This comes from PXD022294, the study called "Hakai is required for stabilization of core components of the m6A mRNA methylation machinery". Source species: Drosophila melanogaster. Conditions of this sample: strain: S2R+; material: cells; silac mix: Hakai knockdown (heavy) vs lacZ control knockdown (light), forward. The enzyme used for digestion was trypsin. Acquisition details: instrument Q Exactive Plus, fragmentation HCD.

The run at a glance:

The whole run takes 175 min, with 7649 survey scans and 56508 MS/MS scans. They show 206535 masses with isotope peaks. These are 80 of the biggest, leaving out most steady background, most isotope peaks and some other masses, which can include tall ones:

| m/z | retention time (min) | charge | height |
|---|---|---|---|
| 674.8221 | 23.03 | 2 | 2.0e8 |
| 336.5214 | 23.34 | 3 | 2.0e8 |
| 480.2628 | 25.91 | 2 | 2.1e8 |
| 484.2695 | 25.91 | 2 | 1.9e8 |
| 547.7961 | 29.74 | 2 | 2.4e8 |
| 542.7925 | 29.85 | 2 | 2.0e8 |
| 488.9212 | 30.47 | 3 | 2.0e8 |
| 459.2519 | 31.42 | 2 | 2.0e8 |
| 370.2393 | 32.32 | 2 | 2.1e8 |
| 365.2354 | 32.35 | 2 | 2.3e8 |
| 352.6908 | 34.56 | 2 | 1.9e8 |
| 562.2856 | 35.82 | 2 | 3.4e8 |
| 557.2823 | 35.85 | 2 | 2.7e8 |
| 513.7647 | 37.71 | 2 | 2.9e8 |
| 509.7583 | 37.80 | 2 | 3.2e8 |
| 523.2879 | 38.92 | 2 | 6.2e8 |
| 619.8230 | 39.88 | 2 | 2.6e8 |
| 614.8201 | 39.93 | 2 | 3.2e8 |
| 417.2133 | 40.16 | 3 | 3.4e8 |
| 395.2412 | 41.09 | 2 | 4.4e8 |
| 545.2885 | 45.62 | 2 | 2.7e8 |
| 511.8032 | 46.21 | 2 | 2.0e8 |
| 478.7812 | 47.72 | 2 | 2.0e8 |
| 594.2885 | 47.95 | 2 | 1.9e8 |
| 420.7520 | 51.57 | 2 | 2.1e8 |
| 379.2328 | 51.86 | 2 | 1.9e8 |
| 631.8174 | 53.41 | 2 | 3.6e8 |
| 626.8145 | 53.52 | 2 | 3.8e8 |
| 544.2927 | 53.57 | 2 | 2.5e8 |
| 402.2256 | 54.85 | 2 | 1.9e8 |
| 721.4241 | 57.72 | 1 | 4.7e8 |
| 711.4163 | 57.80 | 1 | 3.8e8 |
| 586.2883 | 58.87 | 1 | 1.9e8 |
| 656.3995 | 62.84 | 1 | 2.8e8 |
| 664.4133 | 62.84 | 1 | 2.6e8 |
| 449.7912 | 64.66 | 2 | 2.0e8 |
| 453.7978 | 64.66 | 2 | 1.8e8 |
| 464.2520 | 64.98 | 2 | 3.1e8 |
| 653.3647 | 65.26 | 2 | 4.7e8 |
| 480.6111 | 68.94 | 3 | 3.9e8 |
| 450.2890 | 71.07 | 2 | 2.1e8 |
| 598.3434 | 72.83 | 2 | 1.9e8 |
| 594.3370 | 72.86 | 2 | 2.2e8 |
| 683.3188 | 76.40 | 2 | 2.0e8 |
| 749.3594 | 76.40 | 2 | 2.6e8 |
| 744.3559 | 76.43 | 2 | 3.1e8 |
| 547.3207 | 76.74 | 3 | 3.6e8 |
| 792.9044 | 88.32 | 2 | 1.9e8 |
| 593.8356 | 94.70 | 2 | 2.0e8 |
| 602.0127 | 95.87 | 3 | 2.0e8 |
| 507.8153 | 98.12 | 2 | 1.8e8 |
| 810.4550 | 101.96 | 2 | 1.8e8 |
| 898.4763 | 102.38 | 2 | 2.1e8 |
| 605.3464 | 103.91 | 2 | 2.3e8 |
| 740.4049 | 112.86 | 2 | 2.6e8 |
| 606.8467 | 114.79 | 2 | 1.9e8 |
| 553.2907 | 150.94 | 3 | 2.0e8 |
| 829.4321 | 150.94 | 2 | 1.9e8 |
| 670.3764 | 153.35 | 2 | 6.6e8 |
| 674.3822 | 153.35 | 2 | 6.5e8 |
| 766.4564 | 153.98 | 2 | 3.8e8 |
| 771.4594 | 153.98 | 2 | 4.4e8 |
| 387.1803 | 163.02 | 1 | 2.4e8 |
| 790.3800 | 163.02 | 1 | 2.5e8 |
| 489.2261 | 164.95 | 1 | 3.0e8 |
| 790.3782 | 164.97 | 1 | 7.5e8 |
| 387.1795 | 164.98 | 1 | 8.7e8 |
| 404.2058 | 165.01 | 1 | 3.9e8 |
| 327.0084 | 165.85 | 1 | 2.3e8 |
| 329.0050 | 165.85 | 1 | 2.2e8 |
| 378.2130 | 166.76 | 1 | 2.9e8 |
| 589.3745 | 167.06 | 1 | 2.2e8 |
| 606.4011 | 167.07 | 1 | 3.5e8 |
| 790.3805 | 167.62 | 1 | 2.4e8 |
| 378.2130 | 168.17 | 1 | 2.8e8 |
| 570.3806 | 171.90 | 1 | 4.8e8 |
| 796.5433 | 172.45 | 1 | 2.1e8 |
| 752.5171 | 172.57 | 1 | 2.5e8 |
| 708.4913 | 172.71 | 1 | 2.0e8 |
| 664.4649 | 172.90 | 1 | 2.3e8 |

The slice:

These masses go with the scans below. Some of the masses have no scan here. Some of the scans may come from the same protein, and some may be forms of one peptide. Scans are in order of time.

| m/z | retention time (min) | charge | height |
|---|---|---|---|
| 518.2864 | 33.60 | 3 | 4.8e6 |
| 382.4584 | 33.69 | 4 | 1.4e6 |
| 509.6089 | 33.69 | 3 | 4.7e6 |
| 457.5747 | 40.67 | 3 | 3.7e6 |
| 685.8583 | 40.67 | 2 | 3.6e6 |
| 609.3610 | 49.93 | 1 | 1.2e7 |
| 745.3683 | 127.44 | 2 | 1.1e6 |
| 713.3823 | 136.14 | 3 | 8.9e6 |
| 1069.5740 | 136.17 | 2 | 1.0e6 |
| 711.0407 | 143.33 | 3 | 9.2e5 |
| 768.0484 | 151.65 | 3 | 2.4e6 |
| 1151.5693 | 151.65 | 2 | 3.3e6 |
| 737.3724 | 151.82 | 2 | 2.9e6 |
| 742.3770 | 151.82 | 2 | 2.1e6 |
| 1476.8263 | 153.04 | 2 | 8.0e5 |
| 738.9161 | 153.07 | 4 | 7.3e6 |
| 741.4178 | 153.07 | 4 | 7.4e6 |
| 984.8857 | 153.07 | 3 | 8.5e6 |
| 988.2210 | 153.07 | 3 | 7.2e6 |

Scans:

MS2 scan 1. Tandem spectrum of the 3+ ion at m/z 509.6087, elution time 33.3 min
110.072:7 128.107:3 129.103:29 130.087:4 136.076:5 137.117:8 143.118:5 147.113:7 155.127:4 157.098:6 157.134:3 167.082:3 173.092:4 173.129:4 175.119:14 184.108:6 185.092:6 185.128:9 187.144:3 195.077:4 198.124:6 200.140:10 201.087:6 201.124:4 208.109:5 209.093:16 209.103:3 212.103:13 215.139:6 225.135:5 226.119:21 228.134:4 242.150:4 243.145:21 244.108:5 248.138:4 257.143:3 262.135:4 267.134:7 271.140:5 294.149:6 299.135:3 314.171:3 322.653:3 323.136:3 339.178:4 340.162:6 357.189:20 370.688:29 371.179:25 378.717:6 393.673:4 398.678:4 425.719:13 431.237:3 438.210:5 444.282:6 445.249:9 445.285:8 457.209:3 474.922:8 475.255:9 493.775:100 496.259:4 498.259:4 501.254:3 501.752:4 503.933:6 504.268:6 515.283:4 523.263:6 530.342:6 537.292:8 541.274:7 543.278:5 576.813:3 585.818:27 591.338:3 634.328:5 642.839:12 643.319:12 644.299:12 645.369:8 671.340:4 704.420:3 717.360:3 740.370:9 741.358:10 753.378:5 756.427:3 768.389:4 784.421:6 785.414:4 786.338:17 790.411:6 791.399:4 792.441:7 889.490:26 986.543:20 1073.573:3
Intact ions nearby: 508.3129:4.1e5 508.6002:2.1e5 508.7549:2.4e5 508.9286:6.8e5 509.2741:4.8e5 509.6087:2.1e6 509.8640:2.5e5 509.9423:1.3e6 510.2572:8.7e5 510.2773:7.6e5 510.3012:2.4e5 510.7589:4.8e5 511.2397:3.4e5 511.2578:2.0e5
Assignment: NKNPSPPFDQVKR (99%)
From: Importin subunit alpha (Pen, P52295)
Assigned peaks: 493.775 y8++ | 585.818 y10++ | 889.490 y7 | 243.145 b2 | 226.119 b2-NH3 | 357.189 b3 | 986.543 y8 | 175.119 y1 | 212.103 NP internal | 642.839 y11++ | 200.140 QV-CO internal | 445.249 y7++ | 645.369 y5 | 537.292 y9++ | 792.441 y6 | 541.274 b5 | 530.342 y4 | 185.092 PS internal | 340.162 b3-NH3 | 523.263 b5-H2O | 504.268 precursor-NH3+++ M+1 | 503.933 precursor-NH3+++ | 157.098 PS-CO internal | 184.108 NP-CO internal | 271.140 b5++ | 225.135 b2-H2O | 634.328 y11-NH3++ | 339.178 b3-H2O | 262.135 b5-H2O++ | 228.134 QV internal | 299.135 NPS internal | 457.209 PPFD internal | 576.813 y10-H2O++ | 167.082 PS-H2O internal | 1073.573 y9

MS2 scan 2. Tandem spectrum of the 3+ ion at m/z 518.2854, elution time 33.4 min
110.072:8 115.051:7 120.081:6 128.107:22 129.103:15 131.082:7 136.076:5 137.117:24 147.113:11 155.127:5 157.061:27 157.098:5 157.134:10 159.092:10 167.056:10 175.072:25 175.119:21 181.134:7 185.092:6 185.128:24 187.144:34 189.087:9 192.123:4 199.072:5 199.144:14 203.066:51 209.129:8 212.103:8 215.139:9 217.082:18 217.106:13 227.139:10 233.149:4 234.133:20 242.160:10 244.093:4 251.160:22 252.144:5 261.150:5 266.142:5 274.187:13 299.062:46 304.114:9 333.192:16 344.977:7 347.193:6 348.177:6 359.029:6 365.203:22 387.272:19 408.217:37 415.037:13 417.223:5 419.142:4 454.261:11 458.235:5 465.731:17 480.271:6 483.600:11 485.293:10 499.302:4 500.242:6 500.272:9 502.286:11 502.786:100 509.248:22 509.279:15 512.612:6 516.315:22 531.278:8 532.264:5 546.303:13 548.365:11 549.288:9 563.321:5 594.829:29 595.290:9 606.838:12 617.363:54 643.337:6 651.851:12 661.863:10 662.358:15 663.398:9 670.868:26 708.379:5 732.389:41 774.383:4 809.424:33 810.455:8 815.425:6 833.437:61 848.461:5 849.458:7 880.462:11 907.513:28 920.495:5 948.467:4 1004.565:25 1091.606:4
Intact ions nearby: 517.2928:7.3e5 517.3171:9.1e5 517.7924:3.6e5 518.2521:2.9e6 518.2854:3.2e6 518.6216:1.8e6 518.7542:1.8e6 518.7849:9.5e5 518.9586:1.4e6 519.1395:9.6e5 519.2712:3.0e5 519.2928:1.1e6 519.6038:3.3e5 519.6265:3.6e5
Assignment: NK[Label:13C(6)15N(2)]NPSPPFDQVK[Label:13C(6)15N(2)]R[Label:13C(6)15N(4)] (99%)
From: Importin subunit alpha (Pen, P52295)
Assigned peaks: 502.786 y8++ | 594.829 y10++ | 907.513 y7 | 1004.565 y8 | 185.128 y1 | 251.160 b2 | 365.203 b3 | 234.133 b2-NH3 | 546.303 y9++ | 651.851 y11++ | 454.261 y7++ | 548.365 y4 | 663.398 y5 | 549.288 b5 | 531.278 b5-H2O | 810.455 y6 | 480.271 y12+++ | 347.193 b3-H2O | 120.081 imm. F | 643.337 y11-NH3++ | 348.177 b3-NH3 | 512.612 precursor-NH3+++ | 266.142 b5-H2O++ | 532.264 b5-NH3 | 233.149 b2-H2O | 1091.606 y9

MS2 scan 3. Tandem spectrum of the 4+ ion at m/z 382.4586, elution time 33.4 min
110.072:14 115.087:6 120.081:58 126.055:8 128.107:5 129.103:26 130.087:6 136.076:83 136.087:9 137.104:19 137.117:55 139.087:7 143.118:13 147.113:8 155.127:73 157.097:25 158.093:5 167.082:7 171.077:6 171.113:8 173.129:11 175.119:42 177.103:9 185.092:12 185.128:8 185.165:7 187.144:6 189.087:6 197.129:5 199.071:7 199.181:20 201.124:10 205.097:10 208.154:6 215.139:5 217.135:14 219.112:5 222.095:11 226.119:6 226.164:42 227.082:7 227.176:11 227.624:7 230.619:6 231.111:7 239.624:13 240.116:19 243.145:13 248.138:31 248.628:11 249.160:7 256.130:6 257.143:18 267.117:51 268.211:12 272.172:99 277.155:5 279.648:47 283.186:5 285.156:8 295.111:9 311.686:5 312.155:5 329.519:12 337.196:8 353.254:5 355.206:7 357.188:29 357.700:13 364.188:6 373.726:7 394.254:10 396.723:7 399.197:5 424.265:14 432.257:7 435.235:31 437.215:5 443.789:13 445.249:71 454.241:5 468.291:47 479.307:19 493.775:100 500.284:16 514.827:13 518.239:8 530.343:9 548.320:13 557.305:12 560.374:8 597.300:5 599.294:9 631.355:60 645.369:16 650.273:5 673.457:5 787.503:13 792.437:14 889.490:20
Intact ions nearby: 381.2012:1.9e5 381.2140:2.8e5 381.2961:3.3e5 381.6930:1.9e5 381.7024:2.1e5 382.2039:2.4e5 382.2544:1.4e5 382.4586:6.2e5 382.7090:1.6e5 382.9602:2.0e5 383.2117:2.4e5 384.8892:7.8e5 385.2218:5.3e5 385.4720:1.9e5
The same neutral mass as scan 1, at another charge and at about the same time. Shared peaks include that scan's b3, y1, y4, y5, y6, y7, y7++ and y8++.
Assignment: NKNPSPPFDQVKR (99%)
From: Importin subunit alpha (Pen, P52295)
Assigned peaks: 493.775 y8++ | 445.249 y7++ | 120.081 imm. F | 175.119 y1 | 357.188 b3 | 889.490 y7 | 645.369 y5 | 792.437 y6 | 243.145 b2 | 329.519 y8+++ | 530.343 y4 | 396.723 y6++ | 227.624 b4++ | 226.119 b2-NH3 | 158.093 y1-NH3 | 219.112 b4-NH3++ | 437.215 b4-NH3 | 454.241 b4

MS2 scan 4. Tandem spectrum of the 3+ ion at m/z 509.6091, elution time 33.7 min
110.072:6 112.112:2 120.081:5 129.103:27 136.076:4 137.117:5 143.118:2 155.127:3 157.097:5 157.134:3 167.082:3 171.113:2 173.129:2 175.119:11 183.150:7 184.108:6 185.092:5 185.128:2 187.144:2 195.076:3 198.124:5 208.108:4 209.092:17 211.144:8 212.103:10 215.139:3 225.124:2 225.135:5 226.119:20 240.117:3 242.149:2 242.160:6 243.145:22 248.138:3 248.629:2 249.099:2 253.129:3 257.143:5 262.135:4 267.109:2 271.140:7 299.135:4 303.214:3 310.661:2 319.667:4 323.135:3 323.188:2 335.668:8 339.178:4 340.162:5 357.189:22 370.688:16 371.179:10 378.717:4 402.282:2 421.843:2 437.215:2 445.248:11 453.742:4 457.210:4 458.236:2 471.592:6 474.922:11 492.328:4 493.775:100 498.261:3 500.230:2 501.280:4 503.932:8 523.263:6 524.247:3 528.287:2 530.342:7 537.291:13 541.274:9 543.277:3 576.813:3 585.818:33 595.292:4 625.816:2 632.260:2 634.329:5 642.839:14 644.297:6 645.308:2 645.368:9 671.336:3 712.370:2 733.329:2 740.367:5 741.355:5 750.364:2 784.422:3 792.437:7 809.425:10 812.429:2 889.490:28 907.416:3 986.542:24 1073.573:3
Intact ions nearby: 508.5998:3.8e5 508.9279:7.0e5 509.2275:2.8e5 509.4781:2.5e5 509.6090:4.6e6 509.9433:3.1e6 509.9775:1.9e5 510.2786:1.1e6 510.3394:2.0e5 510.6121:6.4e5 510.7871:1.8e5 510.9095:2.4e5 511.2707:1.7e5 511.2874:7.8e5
Same neutral mass as scan 3, at another charge and at about the same time. Recurring here: that scan's b3, y1, y4, y5, y6, y7, y7++ and y8++.
Assignment: NKNPSPPFDQVKR (99%)
From: Importin subunit alpha (Pen, P52295)
Assigned peaks: 493.775 y8++ | 585.818 y10++ | 889.490 y7 | 986.542 y8 | 357.189 b3 | 243.145 b2 | 226.119 b2-NH3 | 642.839 y11++ | 537.291 y9++ | 175.119 y1 | 445.248 y7++ | 212.103 NP internal | 541.274 b5 | 645.368 y5 | 503.932 precursor-NH3+++ | 530.342 y4 | 792.437 y6 | 271.140 b5++ | 523.263 b5-H2O | 184.108 NP-CO internal | 471.592 y12+++ | 185.092 PS internal | 225.135 b2-H2O | 340.162 b3-NH3 | 634.329 y11-NH3++ | 157.097 PS-CO internal | 120.081 imm. F | 339.178 b3-H2O | 262.135 b5-H2O++ | 319.667 b6++ | 299.135 NPS internal | 457.210 PPFD internal | 1073.573 y9 | 576.813 y10-H2O++ | 303.214 y2 | 167.082 PS-H2O internal | 524.247 b5-NH3 | 402.282 y3 | 323.188 y5++ | 528.287 y9-H2O++ | 437.215 b4-NH3 | 310.661 b6-H2O++

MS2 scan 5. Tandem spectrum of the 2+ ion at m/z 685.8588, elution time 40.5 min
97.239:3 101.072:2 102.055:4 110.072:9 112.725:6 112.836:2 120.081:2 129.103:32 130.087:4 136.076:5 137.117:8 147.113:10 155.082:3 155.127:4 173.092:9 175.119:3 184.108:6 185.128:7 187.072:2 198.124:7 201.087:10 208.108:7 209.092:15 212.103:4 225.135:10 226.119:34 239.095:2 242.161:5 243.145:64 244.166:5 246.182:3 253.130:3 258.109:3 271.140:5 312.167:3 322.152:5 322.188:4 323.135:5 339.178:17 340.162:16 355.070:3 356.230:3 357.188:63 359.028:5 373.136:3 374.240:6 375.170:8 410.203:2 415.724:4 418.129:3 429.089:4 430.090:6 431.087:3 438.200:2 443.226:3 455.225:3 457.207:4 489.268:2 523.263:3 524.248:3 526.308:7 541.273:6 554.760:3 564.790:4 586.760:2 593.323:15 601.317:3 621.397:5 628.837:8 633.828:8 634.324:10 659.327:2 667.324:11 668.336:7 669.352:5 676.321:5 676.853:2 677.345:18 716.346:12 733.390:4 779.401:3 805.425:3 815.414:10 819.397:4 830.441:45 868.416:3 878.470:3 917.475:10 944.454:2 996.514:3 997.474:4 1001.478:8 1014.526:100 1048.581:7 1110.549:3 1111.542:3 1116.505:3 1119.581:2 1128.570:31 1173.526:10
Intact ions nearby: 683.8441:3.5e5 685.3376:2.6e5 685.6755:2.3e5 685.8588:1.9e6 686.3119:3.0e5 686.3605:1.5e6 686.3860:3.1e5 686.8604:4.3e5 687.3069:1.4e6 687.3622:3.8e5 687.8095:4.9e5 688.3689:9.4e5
Compared with scan 1, the neutral mass is about 156.10 Da lighter. Shared peaks include that scan's b2, b3 and b5. Moved by the same mass, divided by the ion's charge: that scan's y4 to 374.240 (y3 here), y5 to 489.268 (y4 here), y7 to 733.390 (y6 here), y8 to 830.441 (y7 here), y8++ to 415.724 (y7++ here).
Assignment: NKNPSPPFDQVK (99%)
From: Importin subunit alpha (Pen, P52295)
Assigned peaks: 1014.526 y9 | 243.145 b2 | 357.188 b3 | 830.441 y7 | 226.119 b2-NH3 | 129.103 y1-H2O | 1128.570 y10 | 677.345 precursor-NH3++ | 339.178 b3-H2O | 340.162 b3-NH3 | 225.135 b2-H2O | 147.113 y1 | 917.475 y8 | 628.837 y11++ | 541.273 b5 | 184.108 NP-CO internal | 374.240 y3 | 415.724 y7++ | 733.390 y6 | 212.103 NP internal | 457.207 PPFD internal | 564.790 y10++ | 997.474 b9 | 130.087 y1-NH3 | 246.182 y2 | 1111.542 y10-NH3 | 996.514 y9-H2O | 524.248 b5-NH3 | 523.263 b5-H2O | 356.230 y3-H2O | 554.760 b10-NH3++ | 676.853 precursor-H2O++ | 101.072 imm. Q | 120.081 imm. F | 489.268 y4

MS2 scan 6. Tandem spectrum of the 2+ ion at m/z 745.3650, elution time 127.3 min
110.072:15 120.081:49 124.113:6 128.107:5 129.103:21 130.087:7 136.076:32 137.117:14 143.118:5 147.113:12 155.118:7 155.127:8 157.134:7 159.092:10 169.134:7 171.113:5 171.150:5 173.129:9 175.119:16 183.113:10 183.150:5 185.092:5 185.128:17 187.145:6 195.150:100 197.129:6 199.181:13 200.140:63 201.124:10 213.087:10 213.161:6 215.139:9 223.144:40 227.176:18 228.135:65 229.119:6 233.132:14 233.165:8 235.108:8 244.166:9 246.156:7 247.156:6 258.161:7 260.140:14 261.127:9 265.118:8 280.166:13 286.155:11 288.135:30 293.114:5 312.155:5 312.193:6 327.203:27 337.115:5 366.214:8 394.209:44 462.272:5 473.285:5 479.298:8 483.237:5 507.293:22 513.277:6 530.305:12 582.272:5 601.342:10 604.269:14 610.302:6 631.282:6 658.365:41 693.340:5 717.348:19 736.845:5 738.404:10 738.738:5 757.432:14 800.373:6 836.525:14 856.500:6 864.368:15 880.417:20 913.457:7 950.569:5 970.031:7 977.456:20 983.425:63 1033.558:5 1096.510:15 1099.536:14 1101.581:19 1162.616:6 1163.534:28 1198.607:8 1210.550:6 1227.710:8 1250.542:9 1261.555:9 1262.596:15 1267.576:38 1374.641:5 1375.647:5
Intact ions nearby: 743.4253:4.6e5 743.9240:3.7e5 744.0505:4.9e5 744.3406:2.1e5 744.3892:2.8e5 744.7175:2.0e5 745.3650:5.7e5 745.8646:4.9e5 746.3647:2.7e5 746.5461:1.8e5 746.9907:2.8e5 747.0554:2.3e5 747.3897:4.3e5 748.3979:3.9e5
Assignment: NIVWLM[Oxidation]SNLC[Nethylmaleimide]R (90%)
From: Importin subunit alpha (Pen, P52295)
Assigned peaks: 228.135 b2 | 200.140 a2 | 1163.534 y8 | 327.203 b3 | 977.456 y7 | 175.119 y1 | 1262.596 y9 | 864.368 y6 | 1099.536 y8-CH4SO | 159.092 imm. W | 1198.607 y9-CH4SO | 913.457 y7-CH4SO | 800.373 y6-CH4SO | 513.277 b4 | 582.272 y8++

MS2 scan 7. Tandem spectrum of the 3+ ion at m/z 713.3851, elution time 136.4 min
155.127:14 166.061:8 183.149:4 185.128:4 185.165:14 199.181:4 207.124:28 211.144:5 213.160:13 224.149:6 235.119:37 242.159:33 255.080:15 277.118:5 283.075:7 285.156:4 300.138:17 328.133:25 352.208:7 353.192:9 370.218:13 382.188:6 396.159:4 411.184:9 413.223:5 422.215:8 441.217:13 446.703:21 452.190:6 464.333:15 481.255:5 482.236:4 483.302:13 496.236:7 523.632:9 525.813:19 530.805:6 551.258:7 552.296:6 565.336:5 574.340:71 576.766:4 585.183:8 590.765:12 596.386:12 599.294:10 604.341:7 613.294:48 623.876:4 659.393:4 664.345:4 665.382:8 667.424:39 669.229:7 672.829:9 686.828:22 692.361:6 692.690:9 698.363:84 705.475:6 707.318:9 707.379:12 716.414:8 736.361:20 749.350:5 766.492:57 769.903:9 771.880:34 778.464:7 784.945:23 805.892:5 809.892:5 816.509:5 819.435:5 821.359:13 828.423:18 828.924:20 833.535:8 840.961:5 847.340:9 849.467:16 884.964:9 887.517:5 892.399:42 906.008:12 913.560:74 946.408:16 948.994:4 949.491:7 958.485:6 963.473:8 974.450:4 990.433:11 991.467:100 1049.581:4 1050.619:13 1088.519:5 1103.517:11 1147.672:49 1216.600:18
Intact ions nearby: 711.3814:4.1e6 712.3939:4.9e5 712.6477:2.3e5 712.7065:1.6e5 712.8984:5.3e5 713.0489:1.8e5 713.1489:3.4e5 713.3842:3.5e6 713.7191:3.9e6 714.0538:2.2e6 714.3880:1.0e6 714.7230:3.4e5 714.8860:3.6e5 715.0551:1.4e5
Assignment: C[Nethylmaleimide]VIEHNAVPHFVALLQSK[Label:13C(6)15N(2)] (99%)
From: Importin subunit alpha (Pen, P52295)
Assigned peaks: 991.467 b8 | 913.560 y8 | 574.340 y10++ | 766.492 y7 | 1147.672 y10 | 613.294 b10++ | 892.399 b7 | 667.424 y6 | 235.119 PH internal | 771.880 b13++ | 242.159 y2 | 207.124 PH-CO internal | 328.133 b2 | 784.945 y14++ | 686.828 b11++ | 446.703 b7++ | 828.924 b14++ M+1 | 736.361 b12++ | 525.813 y9++ | 828.423 b14++ | 300.138 a2 | 849.467 y15++ | 155.127 y1 | 185.165 VI-CO internal | 821.359 b6 | 1050.619 y9 | 483.302 y4 | 213.160 VI internal | 441.217 b3 | 370.218 y3 | 906.008 y16++ | 707.379 precursor-H2O+++ | 596.386 y5 | 353.192 y3-NH3 | 707.318 b5 | 884.964 b15++ | 411.184 b6++ | 963.473 a8 | 422.215 HNAV internal | 665.382 PHFVAL internal | 716.414 y13++ | 949.491 b16++ M+1 | 496.236 b8++ | 352.208 y3-H2O | 604.341 y16+++ | 224.149 y2-H2O | 552.296 PHFVA internal | 452.190 EHNA internal | 382.188 PHF internal | 565.336 y10-H2O++ | 1088.519 b9 | 413.223 a3 | 481.255 VPHF internal | 623.876 y11++ | 948.994 b16++ | 659.393 y12++ | 974.450 b8-NH3 | 285.156 NAV internal | 185.128 AL internal

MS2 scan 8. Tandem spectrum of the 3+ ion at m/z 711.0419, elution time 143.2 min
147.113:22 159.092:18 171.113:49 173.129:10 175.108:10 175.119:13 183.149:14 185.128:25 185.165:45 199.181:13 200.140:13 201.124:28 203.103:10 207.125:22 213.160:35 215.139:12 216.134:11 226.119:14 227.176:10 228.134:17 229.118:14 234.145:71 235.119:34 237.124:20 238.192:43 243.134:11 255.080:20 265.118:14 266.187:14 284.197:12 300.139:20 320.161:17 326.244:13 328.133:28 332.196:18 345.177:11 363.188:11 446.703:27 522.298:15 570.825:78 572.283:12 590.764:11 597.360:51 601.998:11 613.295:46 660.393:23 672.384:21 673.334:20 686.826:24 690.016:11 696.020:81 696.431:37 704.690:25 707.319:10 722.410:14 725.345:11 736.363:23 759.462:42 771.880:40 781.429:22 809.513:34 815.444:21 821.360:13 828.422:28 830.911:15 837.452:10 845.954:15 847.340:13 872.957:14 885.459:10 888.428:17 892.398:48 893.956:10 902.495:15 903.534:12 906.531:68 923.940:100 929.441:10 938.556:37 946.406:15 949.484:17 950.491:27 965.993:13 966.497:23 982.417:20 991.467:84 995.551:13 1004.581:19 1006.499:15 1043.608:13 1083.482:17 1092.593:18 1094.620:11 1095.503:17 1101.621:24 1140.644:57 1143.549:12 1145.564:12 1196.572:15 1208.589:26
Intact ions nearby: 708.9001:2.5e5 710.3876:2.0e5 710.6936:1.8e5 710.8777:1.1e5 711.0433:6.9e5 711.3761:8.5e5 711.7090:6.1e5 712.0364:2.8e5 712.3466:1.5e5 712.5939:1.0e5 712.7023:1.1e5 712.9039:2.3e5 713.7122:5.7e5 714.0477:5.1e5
Against scan 7, this peptide measures about 7.03 Da lighter. Recurring here: that scan's b7, b7++, b8, b10++, b11++, b12++, b13++ and b14++. Moved by the same mass, divided by the ion's charge: scan 7's y3 to 363.188, y6 to 660.393, y7 to 759.462, y8 to 906.531, y9++ to 522.298.
Assignment: C[Nethylmaleimide]VIEHNAVPHFVALLQ[Deamidated]SK (99%)
From: Importin subunit alpha (Pen, P52295)
Assigned peaks: 991.467 b8 | 570.825 y10++ | 234.145 y2 | 906.531 y8 | 1140.644 y10 | 892.398 b7 | 613.295 b10++ | 759.462 y7 | 771.880 b13++ | 328.133 b2 | 828.422 b14++ | 446.703 b7++ | 686.826 b11++ | 736.363 b12++ | 660.393 y6 | 781.429 y14++ | 147.113 y1 | 300.139 a2 | 949.484 b16++ | 902.495 y16++ | 522.298 y9++ | 845.954 y15++ | 821.360 b6 | 284.197 VAL internal | 363.188 y3 | 601.998 y16+++ | 345.177 y3-H2O | 216.134 y2-H2O | 707.319 b5

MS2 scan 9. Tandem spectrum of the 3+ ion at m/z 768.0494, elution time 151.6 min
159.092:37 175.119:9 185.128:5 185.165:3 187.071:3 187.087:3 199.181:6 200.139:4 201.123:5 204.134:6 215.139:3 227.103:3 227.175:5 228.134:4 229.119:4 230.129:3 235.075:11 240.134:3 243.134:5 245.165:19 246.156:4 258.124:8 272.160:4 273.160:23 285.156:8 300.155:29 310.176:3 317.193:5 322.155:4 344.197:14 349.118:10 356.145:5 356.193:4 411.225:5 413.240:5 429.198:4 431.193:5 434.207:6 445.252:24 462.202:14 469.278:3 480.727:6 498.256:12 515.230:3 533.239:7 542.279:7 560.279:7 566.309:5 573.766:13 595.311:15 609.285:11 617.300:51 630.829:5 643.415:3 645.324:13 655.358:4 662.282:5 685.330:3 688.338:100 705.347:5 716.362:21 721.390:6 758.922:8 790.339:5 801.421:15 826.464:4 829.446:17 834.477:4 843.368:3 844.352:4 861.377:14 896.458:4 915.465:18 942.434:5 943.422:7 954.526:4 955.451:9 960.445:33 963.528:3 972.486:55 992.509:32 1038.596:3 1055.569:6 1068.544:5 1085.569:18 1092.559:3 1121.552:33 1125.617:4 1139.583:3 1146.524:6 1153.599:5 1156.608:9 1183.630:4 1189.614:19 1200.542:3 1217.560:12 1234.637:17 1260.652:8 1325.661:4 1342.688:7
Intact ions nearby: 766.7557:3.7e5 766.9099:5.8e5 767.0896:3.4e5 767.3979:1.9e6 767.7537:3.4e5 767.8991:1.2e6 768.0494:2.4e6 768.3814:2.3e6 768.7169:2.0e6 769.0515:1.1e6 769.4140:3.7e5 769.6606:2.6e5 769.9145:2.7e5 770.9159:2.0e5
Assignment: SM[Oxidation]NLAEQAVWALGNIAGDGAAAR (99%)
From: Importin subunit alpha (Pen, P52295)
Assigned peaks: 688.338 y8 | 972.486 y11 | 617.300 y7 | 159.092 imm. W | 960.445 b9 | 445.252 y5 | 1085.569 y12 | 915.465 y10 | 801.421 y9 | 861.377 b8 | 462.202 b4 | 1217.560 b11 | 235.075 b2 | 349.118 b3 | 955.451 y11-NH3 | 1156.608 y13 | 175.119 y1 | 258.124 WA internal | 285.156 LGN internal | 943.422 b9-NH3 | 1342.688 y14 | 533.239 b5 | 560.279 y6 | 434.207 a4 | 1146.524 b10 | 662.282 b6 | 1068.544 y12-NH3 | 790.339 b7 | 317.193 y3 | 942.434 b9-H2O | 185.128 LA internal | 228.134 NL internal | 356.193 ALGN internal | 200.139 NL-CO internal | 246.156 y2 | 844.352 b8-NH3 | 1325.661 y14-NH3 | 1200.542 b11-NH3 | 843.368 b8-H2O | 515.230 b5-H2O | 230.129 WA-CO internal | 1139.583 y13-NH3
Probable co-eluting peptide: ADILEYLAFSTYK (2+, m/z 767.40): 187.071 b2 | 300.155 b3 | 310.176 y2 | 411.225 y3 | 413.240 b4 | 498.256 y4 | 542.279 b5 | 645.324 y5 | 705.347 b6 | 716.362 y6 | 829.446 y7 | 992.509 y8 | 1121.552 y9 | 1234.637 y10

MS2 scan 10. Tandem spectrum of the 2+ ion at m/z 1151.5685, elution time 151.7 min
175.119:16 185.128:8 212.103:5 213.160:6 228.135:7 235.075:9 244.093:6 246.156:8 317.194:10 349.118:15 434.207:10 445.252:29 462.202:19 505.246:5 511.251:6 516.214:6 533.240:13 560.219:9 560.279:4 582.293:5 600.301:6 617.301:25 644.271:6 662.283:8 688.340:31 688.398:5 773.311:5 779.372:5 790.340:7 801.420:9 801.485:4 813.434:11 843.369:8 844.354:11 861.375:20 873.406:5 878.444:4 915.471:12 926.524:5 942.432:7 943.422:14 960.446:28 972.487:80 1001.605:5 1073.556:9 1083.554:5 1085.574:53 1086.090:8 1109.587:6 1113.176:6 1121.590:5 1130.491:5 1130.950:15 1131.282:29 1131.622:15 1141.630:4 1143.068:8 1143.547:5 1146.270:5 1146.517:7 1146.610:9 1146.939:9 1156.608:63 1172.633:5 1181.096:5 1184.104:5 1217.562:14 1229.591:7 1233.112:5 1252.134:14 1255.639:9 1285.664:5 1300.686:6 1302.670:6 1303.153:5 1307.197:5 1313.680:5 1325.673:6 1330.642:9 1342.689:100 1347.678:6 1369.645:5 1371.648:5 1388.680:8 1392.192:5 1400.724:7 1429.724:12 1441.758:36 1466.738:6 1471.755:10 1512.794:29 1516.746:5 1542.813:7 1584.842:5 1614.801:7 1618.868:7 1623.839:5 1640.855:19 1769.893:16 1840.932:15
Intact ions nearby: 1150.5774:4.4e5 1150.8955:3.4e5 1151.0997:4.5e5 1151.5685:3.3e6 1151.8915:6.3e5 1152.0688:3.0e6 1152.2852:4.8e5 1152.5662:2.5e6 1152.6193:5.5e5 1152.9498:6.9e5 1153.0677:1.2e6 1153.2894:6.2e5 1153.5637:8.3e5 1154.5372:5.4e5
The same neutral mass as scan 9, at another charge and at about the same time. Recurring here: that scan's y7, y8, y9, y10, y11, y12, y13 and y14.
Assignment: SM[Oxidation]NLAEQAVWALGNIAGDGAAAR (99%)
From: Importin subunit alpha (Pen, P52295)
Assigned peaks: 1342.689 y14 | 972.487 y11 | 1156.608 y13 | 1085.574 y12 | 1441.758 y15 | 688.340 y8 | 1512.794 y16 | 445.252 y5 | 960.446 b9 | 617.301 y7 | 861.375 b8 | 1640.855 y17 | 462.202 b4 | 1769.893 y18 | 175.119 y1 | 349.118 b3 | 1840.932 y19 | 1217.562 b11 | 943.422 b9-NH3 | 533.240 b5 | 915.471 y10 | 844.354 b8-NH3 | 317.194 y3 | 434.207 a4 | 801.420 y9 | 1330.642 b12 | 235.075 b2 | 185.128 LA internal | 662.283 b6 | 246.156 y2 | 843.369 b8-H2O | 1146.517 b10 | 790.340 b7 | 942.432 b9-H2O | 1614.801 b15 | 228.135 NL internal | 516.214 b5-NH3 | 644.271 b6-H2O | 1325.673 y14-NH3 | 244.093 AGD internal | 505.246 a5 | 1623.839 y17-NH3 | 773.311 b7-NH3 | 560.279 y6

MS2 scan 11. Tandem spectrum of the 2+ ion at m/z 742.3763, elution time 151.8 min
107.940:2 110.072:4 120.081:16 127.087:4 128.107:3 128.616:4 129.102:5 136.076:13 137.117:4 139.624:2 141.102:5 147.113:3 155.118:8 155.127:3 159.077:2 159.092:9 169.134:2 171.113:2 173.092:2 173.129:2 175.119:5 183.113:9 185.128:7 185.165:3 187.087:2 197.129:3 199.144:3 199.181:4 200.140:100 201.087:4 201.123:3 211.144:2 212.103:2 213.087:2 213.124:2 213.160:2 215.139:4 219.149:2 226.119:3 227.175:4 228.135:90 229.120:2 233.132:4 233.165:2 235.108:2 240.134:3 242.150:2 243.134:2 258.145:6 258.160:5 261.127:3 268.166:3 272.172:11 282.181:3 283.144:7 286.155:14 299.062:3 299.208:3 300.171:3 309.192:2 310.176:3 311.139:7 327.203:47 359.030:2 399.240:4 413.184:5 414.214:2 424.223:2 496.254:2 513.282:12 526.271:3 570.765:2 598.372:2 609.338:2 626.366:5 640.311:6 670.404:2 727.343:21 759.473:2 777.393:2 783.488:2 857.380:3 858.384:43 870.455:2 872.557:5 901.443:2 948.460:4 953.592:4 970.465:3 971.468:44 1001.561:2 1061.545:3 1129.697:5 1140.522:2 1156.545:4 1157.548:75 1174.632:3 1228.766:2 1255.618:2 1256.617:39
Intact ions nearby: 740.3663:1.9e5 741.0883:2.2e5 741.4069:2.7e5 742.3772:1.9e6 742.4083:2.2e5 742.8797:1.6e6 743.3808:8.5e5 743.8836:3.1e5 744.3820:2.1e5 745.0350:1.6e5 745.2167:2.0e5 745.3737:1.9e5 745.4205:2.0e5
Relative to scan 6, this peptide measures about 5.98 Da lighter. Recurring here: that scan's b2, b3 and b4. Moved by the same mass: that scan's y6 to 858.384, y7 to 971.468, y8 to 1157.548, y9 to 1256.617.
Assignment: NIVWLMSNLC[Nethylmaleimide]R[Label:13C(6)15N(4)] (99%)
From: Importin subunit alpha (Pen, P52295)
Assigned peaks: 200.140 a2 | 228.135 b2 | 1157.548 y8 | 327.203 b3 | 971.468 y7 | 858.384 y6 | 1256.617 y9 | 727.343 y5 | 286.155 VW internal | 513.282 b4 | 159.092 imm. W | 185.128 y1 | 640.311 y4 | 626.366 b5 | 258.160 VW-CO internal | 413.184 y2 | 399.240 IVW internal | 299.208 a3 | 300.171 WL internal | 185.165 IV-CO internal | 310.176 b3-NH3 | 526.271 y3 | 598.372 a5 | 309.192 b3-H2O | 1140.522 y8-NH3 | 213.160 IV internal | 496.254 b4-NH3 | 609.338 b5-NH3 | 570.765 y8-NH3++

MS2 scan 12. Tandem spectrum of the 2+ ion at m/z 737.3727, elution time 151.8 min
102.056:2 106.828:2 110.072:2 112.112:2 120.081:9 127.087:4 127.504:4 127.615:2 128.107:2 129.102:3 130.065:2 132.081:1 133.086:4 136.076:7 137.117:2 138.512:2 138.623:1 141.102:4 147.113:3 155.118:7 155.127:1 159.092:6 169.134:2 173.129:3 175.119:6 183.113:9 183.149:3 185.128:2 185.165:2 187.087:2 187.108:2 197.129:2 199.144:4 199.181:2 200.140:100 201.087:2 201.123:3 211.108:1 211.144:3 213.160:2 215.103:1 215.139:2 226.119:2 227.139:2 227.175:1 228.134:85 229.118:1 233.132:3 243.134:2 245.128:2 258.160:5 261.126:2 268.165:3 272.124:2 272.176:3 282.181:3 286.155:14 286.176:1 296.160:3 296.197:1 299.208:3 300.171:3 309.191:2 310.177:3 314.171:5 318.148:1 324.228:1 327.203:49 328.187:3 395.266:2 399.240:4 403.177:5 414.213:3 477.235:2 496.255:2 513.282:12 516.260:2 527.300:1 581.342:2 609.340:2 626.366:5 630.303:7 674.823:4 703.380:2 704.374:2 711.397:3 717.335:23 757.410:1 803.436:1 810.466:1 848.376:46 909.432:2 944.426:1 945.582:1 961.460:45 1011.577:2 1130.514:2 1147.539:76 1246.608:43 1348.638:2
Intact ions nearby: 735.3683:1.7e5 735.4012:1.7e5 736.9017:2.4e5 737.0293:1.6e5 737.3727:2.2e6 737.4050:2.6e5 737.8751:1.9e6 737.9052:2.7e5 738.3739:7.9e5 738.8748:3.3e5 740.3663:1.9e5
Compared with scan 11, this peptide measures about 10.01 Da lighter. The peaks in common include that scan's b2, b3, b4 and b5. Moved by the same mass: that scan's y1 to 175.119, y2 to 403.177, y3 to 516.260, y4 to 630.303, y5 to 717.335.
Assignment: NIVWLMSNLC[Nethylmaleimide]R (99%)
From: Importin subunit alpha (Pen, P52295)
Assigned peaks: 200.140 a2 | 228.134 b2 | 1147.539 y8 | 327.203 b3 | 848.376 y6 | 961.460 y7 | 1246.608 y9 | 717.335 y5 | 286.155 VW internal | 513.282 b4 | 630.303 y4 | 175.119 y1 | 159.092 imm. W | 258.160 VW-CO internal | 626.366 b5 | 403.177 y2 | 399.240 IVW internal | 300.171 WL internal | 272.176 WL-CO internal | 310.177 b3-NH3 | 299.208 a3 | 1130.514 y8-NH3 | 516.260 y3 | 309.191 b3-H2O | 185.165 IV-CO internal | 496.255 b4-NH3 | 213.160 IV internal | 609.340 b5-NH3 | 757.410 b6 | 944.426 y7-NH3 | 211.108 b2-NH3

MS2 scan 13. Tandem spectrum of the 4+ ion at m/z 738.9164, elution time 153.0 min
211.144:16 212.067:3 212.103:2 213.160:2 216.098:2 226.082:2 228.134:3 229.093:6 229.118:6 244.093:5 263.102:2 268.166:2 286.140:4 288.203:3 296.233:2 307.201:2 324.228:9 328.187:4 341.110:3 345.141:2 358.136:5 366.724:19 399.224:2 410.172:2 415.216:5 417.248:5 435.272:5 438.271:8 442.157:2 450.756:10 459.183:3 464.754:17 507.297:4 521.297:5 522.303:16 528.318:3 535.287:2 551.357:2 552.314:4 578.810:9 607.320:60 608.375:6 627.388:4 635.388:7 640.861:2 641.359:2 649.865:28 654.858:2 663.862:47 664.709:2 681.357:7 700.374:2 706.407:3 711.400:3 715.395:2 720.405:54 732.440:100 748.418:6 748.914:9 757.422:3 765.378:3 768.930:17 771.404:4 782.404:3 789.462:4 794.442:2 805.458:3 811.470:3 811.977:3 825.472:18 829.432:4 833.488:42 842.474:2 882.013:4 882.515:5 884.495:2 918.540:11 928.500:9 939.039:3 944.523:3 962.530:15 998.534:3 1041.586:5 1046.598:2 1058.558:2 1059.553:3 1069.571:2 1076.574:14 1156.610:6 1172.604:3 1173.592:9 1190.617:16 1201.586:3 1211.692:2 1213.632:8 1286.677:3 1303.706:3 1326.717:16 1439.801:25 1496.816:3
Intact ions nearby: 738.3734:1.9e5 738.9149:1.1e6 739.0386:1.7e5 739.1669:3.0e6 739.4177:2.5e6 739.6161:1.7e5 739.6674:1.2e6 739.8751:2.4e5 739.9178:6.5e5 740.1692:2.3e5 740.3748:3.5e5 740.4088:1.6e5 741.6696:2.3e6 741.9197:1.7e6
Assignment: DIVIHHNVIDGILPLINNETPLSFLR (99%)
From: Importin subunit alpha (Pen, P52295)
Assigned peaks: 732.440 y6 | 607.320 b11++ | 720.405 b13++ | 663.862 b12++ | 833.488 y7 | 1439.801 b13 | 366.724 y6++ | 825.472 b15++ | 768.930 b14++ | 464.754 b8++ | 211.144 LP internal | 1326.717 b12 | 522.303 y4 | 1190.617 y10 | 962.530 y8 | 1076.574 y9 | 1173.592 y10-NH3 | 748.914 y13-NH3++ | 578.810 b10++ | 324.228 ILP internal | 928.500 b8 | 438.271 PLIN internal | 1213.632 b11 | 681.357 PLINNE internal | 635.388 y5 | 229.093 NN internal | 229.118 b2 | 748.418 y13-H2O++ | 1156.610 b10 | 1041.586 b9 | 415.216 b7++ | 435.272 y3 | 521.297 b9++ | 882.515 b16++ M+1 | 358.136 NNE internal | 417.248 y7++ | 244.093 NE internal | 286.140 IDG internal | 882.013 b16++ | 328.187 b3 | 552.314 PLINN internal | 829.432 b7 | 757.422 y13++ | 228.134 IN internal | 711.400 b13-H2O++ | 459.183 NNET internal | 288.203 y2 | 944.523 y8-H2O | 1286.677 y11-NH3 | 1059.553 y9-NH3 | 1496.816 y13-NH3 | 939.039 b17++ | 1172.604 y10-H2O | 805.458 y14-NH3++ | 1303.706 y11 | 399.224 IDGI internal | 226.082 NE-H2O internal | 654.858 b12-H2O++ | 715.395 b6 | 345.141 NET internal | 213.160 IV internal | 1058.558 y9-H2O | 216.098 NE-CO internal

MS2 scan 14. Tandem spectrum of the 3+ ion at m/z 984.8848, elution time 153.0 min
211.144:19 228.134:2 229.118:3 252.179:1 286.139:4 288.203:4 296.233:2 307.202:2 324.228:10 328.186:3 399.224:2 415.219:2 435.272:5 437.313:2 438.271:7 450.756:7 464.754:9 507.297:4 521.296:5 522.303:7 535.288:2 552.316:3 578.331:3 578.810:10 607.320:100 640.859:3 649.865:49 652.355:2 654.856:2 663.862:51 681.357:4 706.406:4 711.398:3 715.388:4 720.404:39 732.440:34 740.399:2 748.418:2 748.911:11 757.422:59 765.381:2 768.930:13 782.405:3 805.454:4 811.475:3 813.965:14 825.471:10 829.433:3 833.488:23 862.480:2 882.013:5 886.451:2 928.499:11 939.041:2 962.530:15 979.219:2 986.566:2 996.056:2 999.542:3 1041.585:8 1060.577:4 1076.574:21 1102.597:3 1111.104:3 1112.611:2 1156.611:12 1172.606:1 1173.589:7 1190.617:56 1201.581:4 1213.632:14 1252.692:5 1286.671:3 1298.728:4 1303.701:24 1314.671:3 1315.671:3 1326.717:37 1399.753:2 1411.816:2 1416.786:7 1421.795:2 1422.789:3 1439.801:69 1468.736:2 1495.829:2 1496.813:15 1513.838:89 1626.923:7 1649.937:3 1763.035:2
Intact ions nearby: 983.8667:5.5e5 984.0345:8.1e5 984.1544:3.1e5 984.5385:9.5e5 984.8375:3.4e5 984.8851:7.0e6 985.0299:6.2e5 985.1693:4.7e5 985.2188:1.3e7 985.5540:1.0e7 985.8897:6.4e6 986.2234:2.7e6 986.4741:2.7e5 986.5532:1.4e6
The same neutral mass as scan 13, in a different charge state and at about the same time. The peaks in common include that scan's y4, y6, y7, y8, y9, y10, y11 and y13++.
Assignment: DIVIHHNVIDGILPLINNETPLSFLR (99%)
From: Importin subunit alpha (Pen, P52295)
Assigned peaks: 607.320 b11++ | 1513.838 y13 | 1439.801 b13 | 757.422 y13++ | 1190.617 y10 | 663.862 b12++ | 720.404 b13++ | 1326.717 b12 | 732.440 y6 | 1303.701 y11 | 833.488 y7 | 1076.574 y9 | 211.144 LP internal | 962.530 y8 | 1496.813 y13-NH3 | 1213.632 b11 | 813.965 y14++ | 768.930 b14++ | 1156.611 b10 | 748.911 y13-NH3++ | 928.499 b8 | 324.228 ILP internal | 578.810 b10++ | 825.471 b15++ | 464.754 b8++ | 1041.585 b9 | 522.303 y4 | 1416.786 y12 | 1626.923 y14 | 438.271 PLIN internal | 1173.589 y10-NH3 | 521.296 b9++ | 435.272 y3 | 882.013 b16++ | 1298.728 a12 | 681.357 PLINNE internal | 805.454 y14-NH3++ | 715.388 b6 | 1060.577 b19++ | 286.139 IDG internal | 288.203 y2 | 1286.671 y11-NH3 | 1649.937 b15 | 552.316 PLINN internal | 829.433 b7 | 229.118 b2 | 1111.104 b20++ | 711.398 b13-H2O++ | 1422.789 b13-H2O M+1 | 328.186 b3 | 578.331 b5 | 1102.597 b20-NH3++ | 654.856 b12-H2O++ | 1495.829 y13-H2O | 748.418 y13-H2O++ | 996.056 b18++ | 1421.795 b13-H2O | 1763.035 b16 | 939.041 b17++ | 415.219 b7++ | 652.355 y11++ | 399.224 IDGI internal | 1399.753 y12-NH3 | 228.134 IN internal | 437.313 ILPL internal | 1172.606 y10-H2O

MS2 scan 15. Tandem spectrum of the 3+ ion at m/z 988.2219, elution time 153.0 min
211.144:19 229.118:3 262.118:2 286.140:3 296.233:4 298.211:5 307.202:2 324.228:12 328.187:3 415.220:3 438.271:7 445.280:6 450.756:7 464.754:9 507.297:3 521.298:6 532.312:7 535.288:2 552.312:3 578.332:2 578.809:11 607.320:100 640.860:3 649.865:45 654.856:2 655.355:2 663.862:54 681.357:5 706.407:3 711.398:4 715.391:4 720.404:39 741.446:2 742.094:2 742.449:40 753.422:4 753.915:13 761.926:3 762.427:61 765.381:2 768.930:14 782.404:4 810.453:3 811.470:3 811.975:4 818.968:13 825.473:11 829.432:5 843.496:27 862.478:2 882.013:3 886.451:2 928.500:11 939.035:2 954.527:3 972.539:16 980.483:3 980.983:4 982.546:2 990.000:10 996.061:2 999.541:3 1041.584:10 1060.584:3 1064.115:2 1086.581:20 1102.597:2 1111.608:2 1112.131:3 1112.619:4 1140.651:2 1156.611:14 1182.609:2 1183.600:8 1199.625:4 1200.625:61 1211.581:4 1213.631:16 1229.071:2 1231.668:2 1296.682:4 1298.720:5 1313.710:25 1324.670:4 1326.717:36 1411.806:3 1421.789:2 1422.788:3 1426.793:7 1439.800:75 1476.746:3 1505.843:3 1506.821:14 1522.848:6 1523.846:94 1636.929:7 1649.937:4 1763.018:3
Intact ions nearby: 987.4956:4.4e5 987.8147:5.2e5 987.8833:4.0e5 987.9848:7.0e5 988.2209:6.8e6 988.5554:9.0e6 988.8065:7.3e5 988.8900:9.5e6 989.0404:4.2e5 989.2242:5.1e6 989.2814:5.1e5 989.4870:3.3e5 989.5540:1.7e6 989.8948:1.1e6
Against scan 13, the neutral mass is about 10.01 Da heavier. The peaks in common include that scan's b12, b12++, b13, b13++, b14++, b15++, b16++ and b17++. Moved by the same mass: scan 13's y2 to 298.211, y3 to 445.280, y4 to 532.312, y6 to 742.449, y7 to 843.496.
Assignment: DIVIHHNVIDGILPLINNETPLSFLR[Label:13C(6)15N(4)] (99%)
From: Importin subunit alpha (Pen, P52295)
Assigned peaks: 607.320 b11++ | 1523.846 y13 | 1439.800 b13 | 762.427 y13++ | 1200.625 y10 | 663.862 b12++ | 742.449 y6 | 720.404 b13++ | 1326.717 b12 | 843.496 y7 | 1313.710 y11 | 1086.581 y9 | 211.144 LP internal | 1213.631 b11 | 972.539 y8 | 768.930 b14++ | 1506.821 y13-NH3 | 1156.611 b10 | 818.968 y14++ | 753.915 y13-NH3++ | 324.228 ILP internal | 825.473 b15++ | 928.500 b8 | 578.809 b10++ | 1041.584 b9 | 464.754 b8++ | 1183.600 y10-NH3 | 1636.929 y14 | 1426.793 y12 | 438.271 PLIN internal | 532.312 y4 | 521.298 b9++ | 445.280 y3 | 829.432 b7 | 1298.720 a12 | 298.211 y2 | 681.357 PLINNE internal | 1649.937 b15 | 1296.682 y11-NH3 | 715.391 b6 | 711.398 b13-H2O++ | 753.422 y13-H2O++ | 882.013 b16++ | 415.220 b7++ | 229.118 b2 | 328.187 b3 | 1422.788 b13-H2O M+1 | 552.312 PLINN internal | 810.453 y14-NH3++ | 1505.843 y13-H2O | 1060.584 b19++ | 1411.806 a13 | 286.140 IDG internal | 1763.018 b16 | 954.527 y8-H2O | 982.546 precursor-NH3+++ | 1102.597 b20-NH3++ | 578.332 b5 | 1182.609 y10-H2O | 655.355 b12-NH3++ | 654.856 b12-H2O++ | 1421.789 b13-H2O | 996.061 b18++ | 939.035 b17++

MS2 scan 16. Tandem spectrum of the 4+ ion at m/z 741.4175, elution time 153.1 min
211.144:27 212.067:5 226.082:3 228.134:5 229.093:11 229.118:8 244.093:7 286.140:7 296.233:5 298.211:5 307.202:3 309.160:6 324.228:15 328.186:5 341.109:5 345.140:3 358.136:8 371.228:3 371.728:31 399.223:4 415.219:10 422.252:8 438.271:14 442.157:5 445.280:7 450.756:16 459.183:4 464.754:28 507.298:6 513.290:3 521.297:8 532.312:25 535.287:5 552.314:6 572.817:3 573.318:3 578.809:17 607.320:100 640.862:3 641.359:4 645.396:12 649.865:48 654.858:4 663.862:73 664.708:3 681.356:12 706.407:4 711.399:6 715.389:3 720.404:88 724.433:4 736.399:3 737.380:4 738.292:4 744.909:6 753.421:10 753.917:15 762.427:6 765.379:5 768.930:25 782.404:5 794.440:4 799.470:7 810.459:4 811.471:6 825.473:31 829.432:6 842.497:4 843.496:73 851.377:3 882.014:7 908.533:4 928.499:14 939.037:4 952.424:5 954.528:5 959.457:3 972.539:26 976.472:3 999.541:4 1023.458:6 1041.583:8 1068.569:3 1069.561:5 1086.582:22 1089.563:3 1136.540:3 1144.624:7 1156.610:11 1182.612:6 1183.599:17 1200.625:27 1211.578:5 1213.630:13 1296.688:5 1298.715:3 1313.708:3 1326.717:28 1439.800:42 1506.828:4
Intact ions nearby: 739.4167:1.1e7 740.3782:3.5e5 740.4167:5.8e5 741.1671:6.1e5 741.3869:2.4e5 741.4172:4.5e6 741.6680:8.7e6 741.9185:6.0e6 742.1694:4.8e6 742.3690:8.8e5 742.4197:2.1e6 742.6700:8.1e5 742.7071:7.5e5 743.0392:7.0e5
The same neutral mass as scan 15, in a different charge state and at about the same time. Recurring here: scan 15's y3, y4, y7, y8, y9, y10, y11 and y13++.
Assignment: DIVIHHNVIDGILPLINNETPLSFLR[Label:13C(6)15N(4)] (99%)
From: Importin subunit alpha (Pen, P52295)
Assigned peaks: 607.320 b11++ | 720.404 b13++ | 663.862 b12++ | 843.496 y7 | 1439.800 b13 | 825.473 b15++ | 371.728 y6++ | 464.754 b8++ | 1326.717 b12 | 1200.625 y10 | 211.144 LP internal | 972.539 y8 | 532.312 y4 | 768.930 b14++ | 1086.582 y9 | 578.809 b10++ | 1183.599 y10-NH3 | 753.917 y13-NH3++ | 324.228 ILP internal | 928.499 b8 | 438.271 PLIN internal | 1213.630 b11 | 645.396 y5 | 681.356 PLINNE internal | 229.093 NN internal | 1156.610 b10 | 415.219 b7++ | 753.421 y13-H2O++ | 229.118 b2 | 521.297 b9++ | 422.252 y7++ | 358.136 NNE internal | 1041.583 b9 | 445.280 y3 | 244.093 NE internal | 882.014 b16++ | 286.140 IDG internal | 711.399 b13-H2O++ | 829.432 b7 | 552.314 PLINN internal | 762.427 y13++ | 1182.612 y10-H2O | 328.186 b3 | 535.287 y9-NH3++ | 954.528 y8-H2O | 298.211 y2 | 228.134 IN internal | 1069.561 y9-NH3 | 1296.688 y11-NH3 | 724.433 y6-H2O | 939.037 b17++ | 399.223 IDGI internal | 1506.828 y13-NH3 | 654.858 b12-H2O++ | 810.459 y14-NH3++ | 459.183 NNET internal | 1313.708 y11 | 345.140 NET internal | 226.082 NE-H2O internal | 1068.569 y9-H2O | 715.389 b6 | 1298.715 a12

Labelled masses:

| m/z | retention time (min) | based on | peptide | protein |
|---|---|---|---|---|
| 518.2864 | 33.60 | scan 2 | NK[Label:13C(6)15N(2)]NPSPPFDQVK[Label:13C(6)15N(2)]R[Label:13C(6)15N(4)] | Pen |
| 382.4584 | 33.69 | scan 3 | NKNPSPPFDQVKR | Pen |
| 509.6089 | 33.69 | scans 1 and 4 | NKNPSPPFDQVKR | Pen |
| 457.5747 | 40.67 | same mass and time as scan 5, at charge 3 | NKNPSPPFDQVK | Pen |
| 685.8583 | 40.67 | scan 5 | NKNPSPPFDQVK | Pen |
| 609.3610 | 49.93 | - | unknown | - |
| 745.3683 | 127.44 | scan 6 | NIVWLM[Oxidation]SNLC[Nethylmaleimide]R | Pen |
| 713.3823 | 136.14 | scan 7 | C[Nethylmaleimide]VIEHNAVPHFVALLQSK[Label:13C(6)15N(2)] | Pen |
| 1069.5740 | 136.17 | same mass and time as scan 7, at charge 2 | C[Nethylmaleimide]VIEHNAVPHFVALLQSK[Label:13C(6)15N(2)] | Pen |
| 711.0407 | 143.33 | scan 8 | C[Nethylmaleimide]VIEHNAVPHFVALLQ[Deamidated]SK | Pen |
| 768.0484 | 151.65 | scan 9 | SM[Oxidation]NLAEQAVWALGNIAGDGAAAR | Pen |
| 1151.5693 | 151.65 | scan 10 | SM[Oxidation]NLAEQAVWALGNIAGDGAAAR | Pen |
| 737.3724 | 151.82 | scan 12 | NIVWLMSNLC[Nethylmaleimide]R | Pen |
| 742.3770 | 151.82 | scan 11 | NIVWLMSNLC[Nethylmaleimide]R[Label:13C(6)15N(4)] | Pen |
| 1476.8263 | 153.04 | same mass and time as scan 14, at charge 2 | DIVIHHNVIDGILPLINNETPLSFLR | Pen |
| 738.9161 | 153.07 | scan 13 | DIVIHHNVIDGILPLINNETPLSFLR | Pen |
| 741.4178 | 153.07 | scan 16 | DIVIHHNVIDGILPLINNETPLSFLR[Label:13C(6)15N(4)] | Pen |
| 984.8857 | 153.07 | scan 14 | DIVIHHNVIDGILPLINNETPLSFLR | Pen |
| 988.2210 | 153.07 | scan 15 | DIVIHHNVIDGILPLINNETPLSFLR[Label:13C(6)15N(4)] | Pen |

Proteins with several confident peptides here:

- Scans 1, 2, 3, 4, 5, 6, 7, 8, 9, 10, 11, 12, 13, 14, 15 and 16: 6 peptides of Importin subunit alpha (Pen, P52295). These scans cover residues 150-240 of its 522 residues.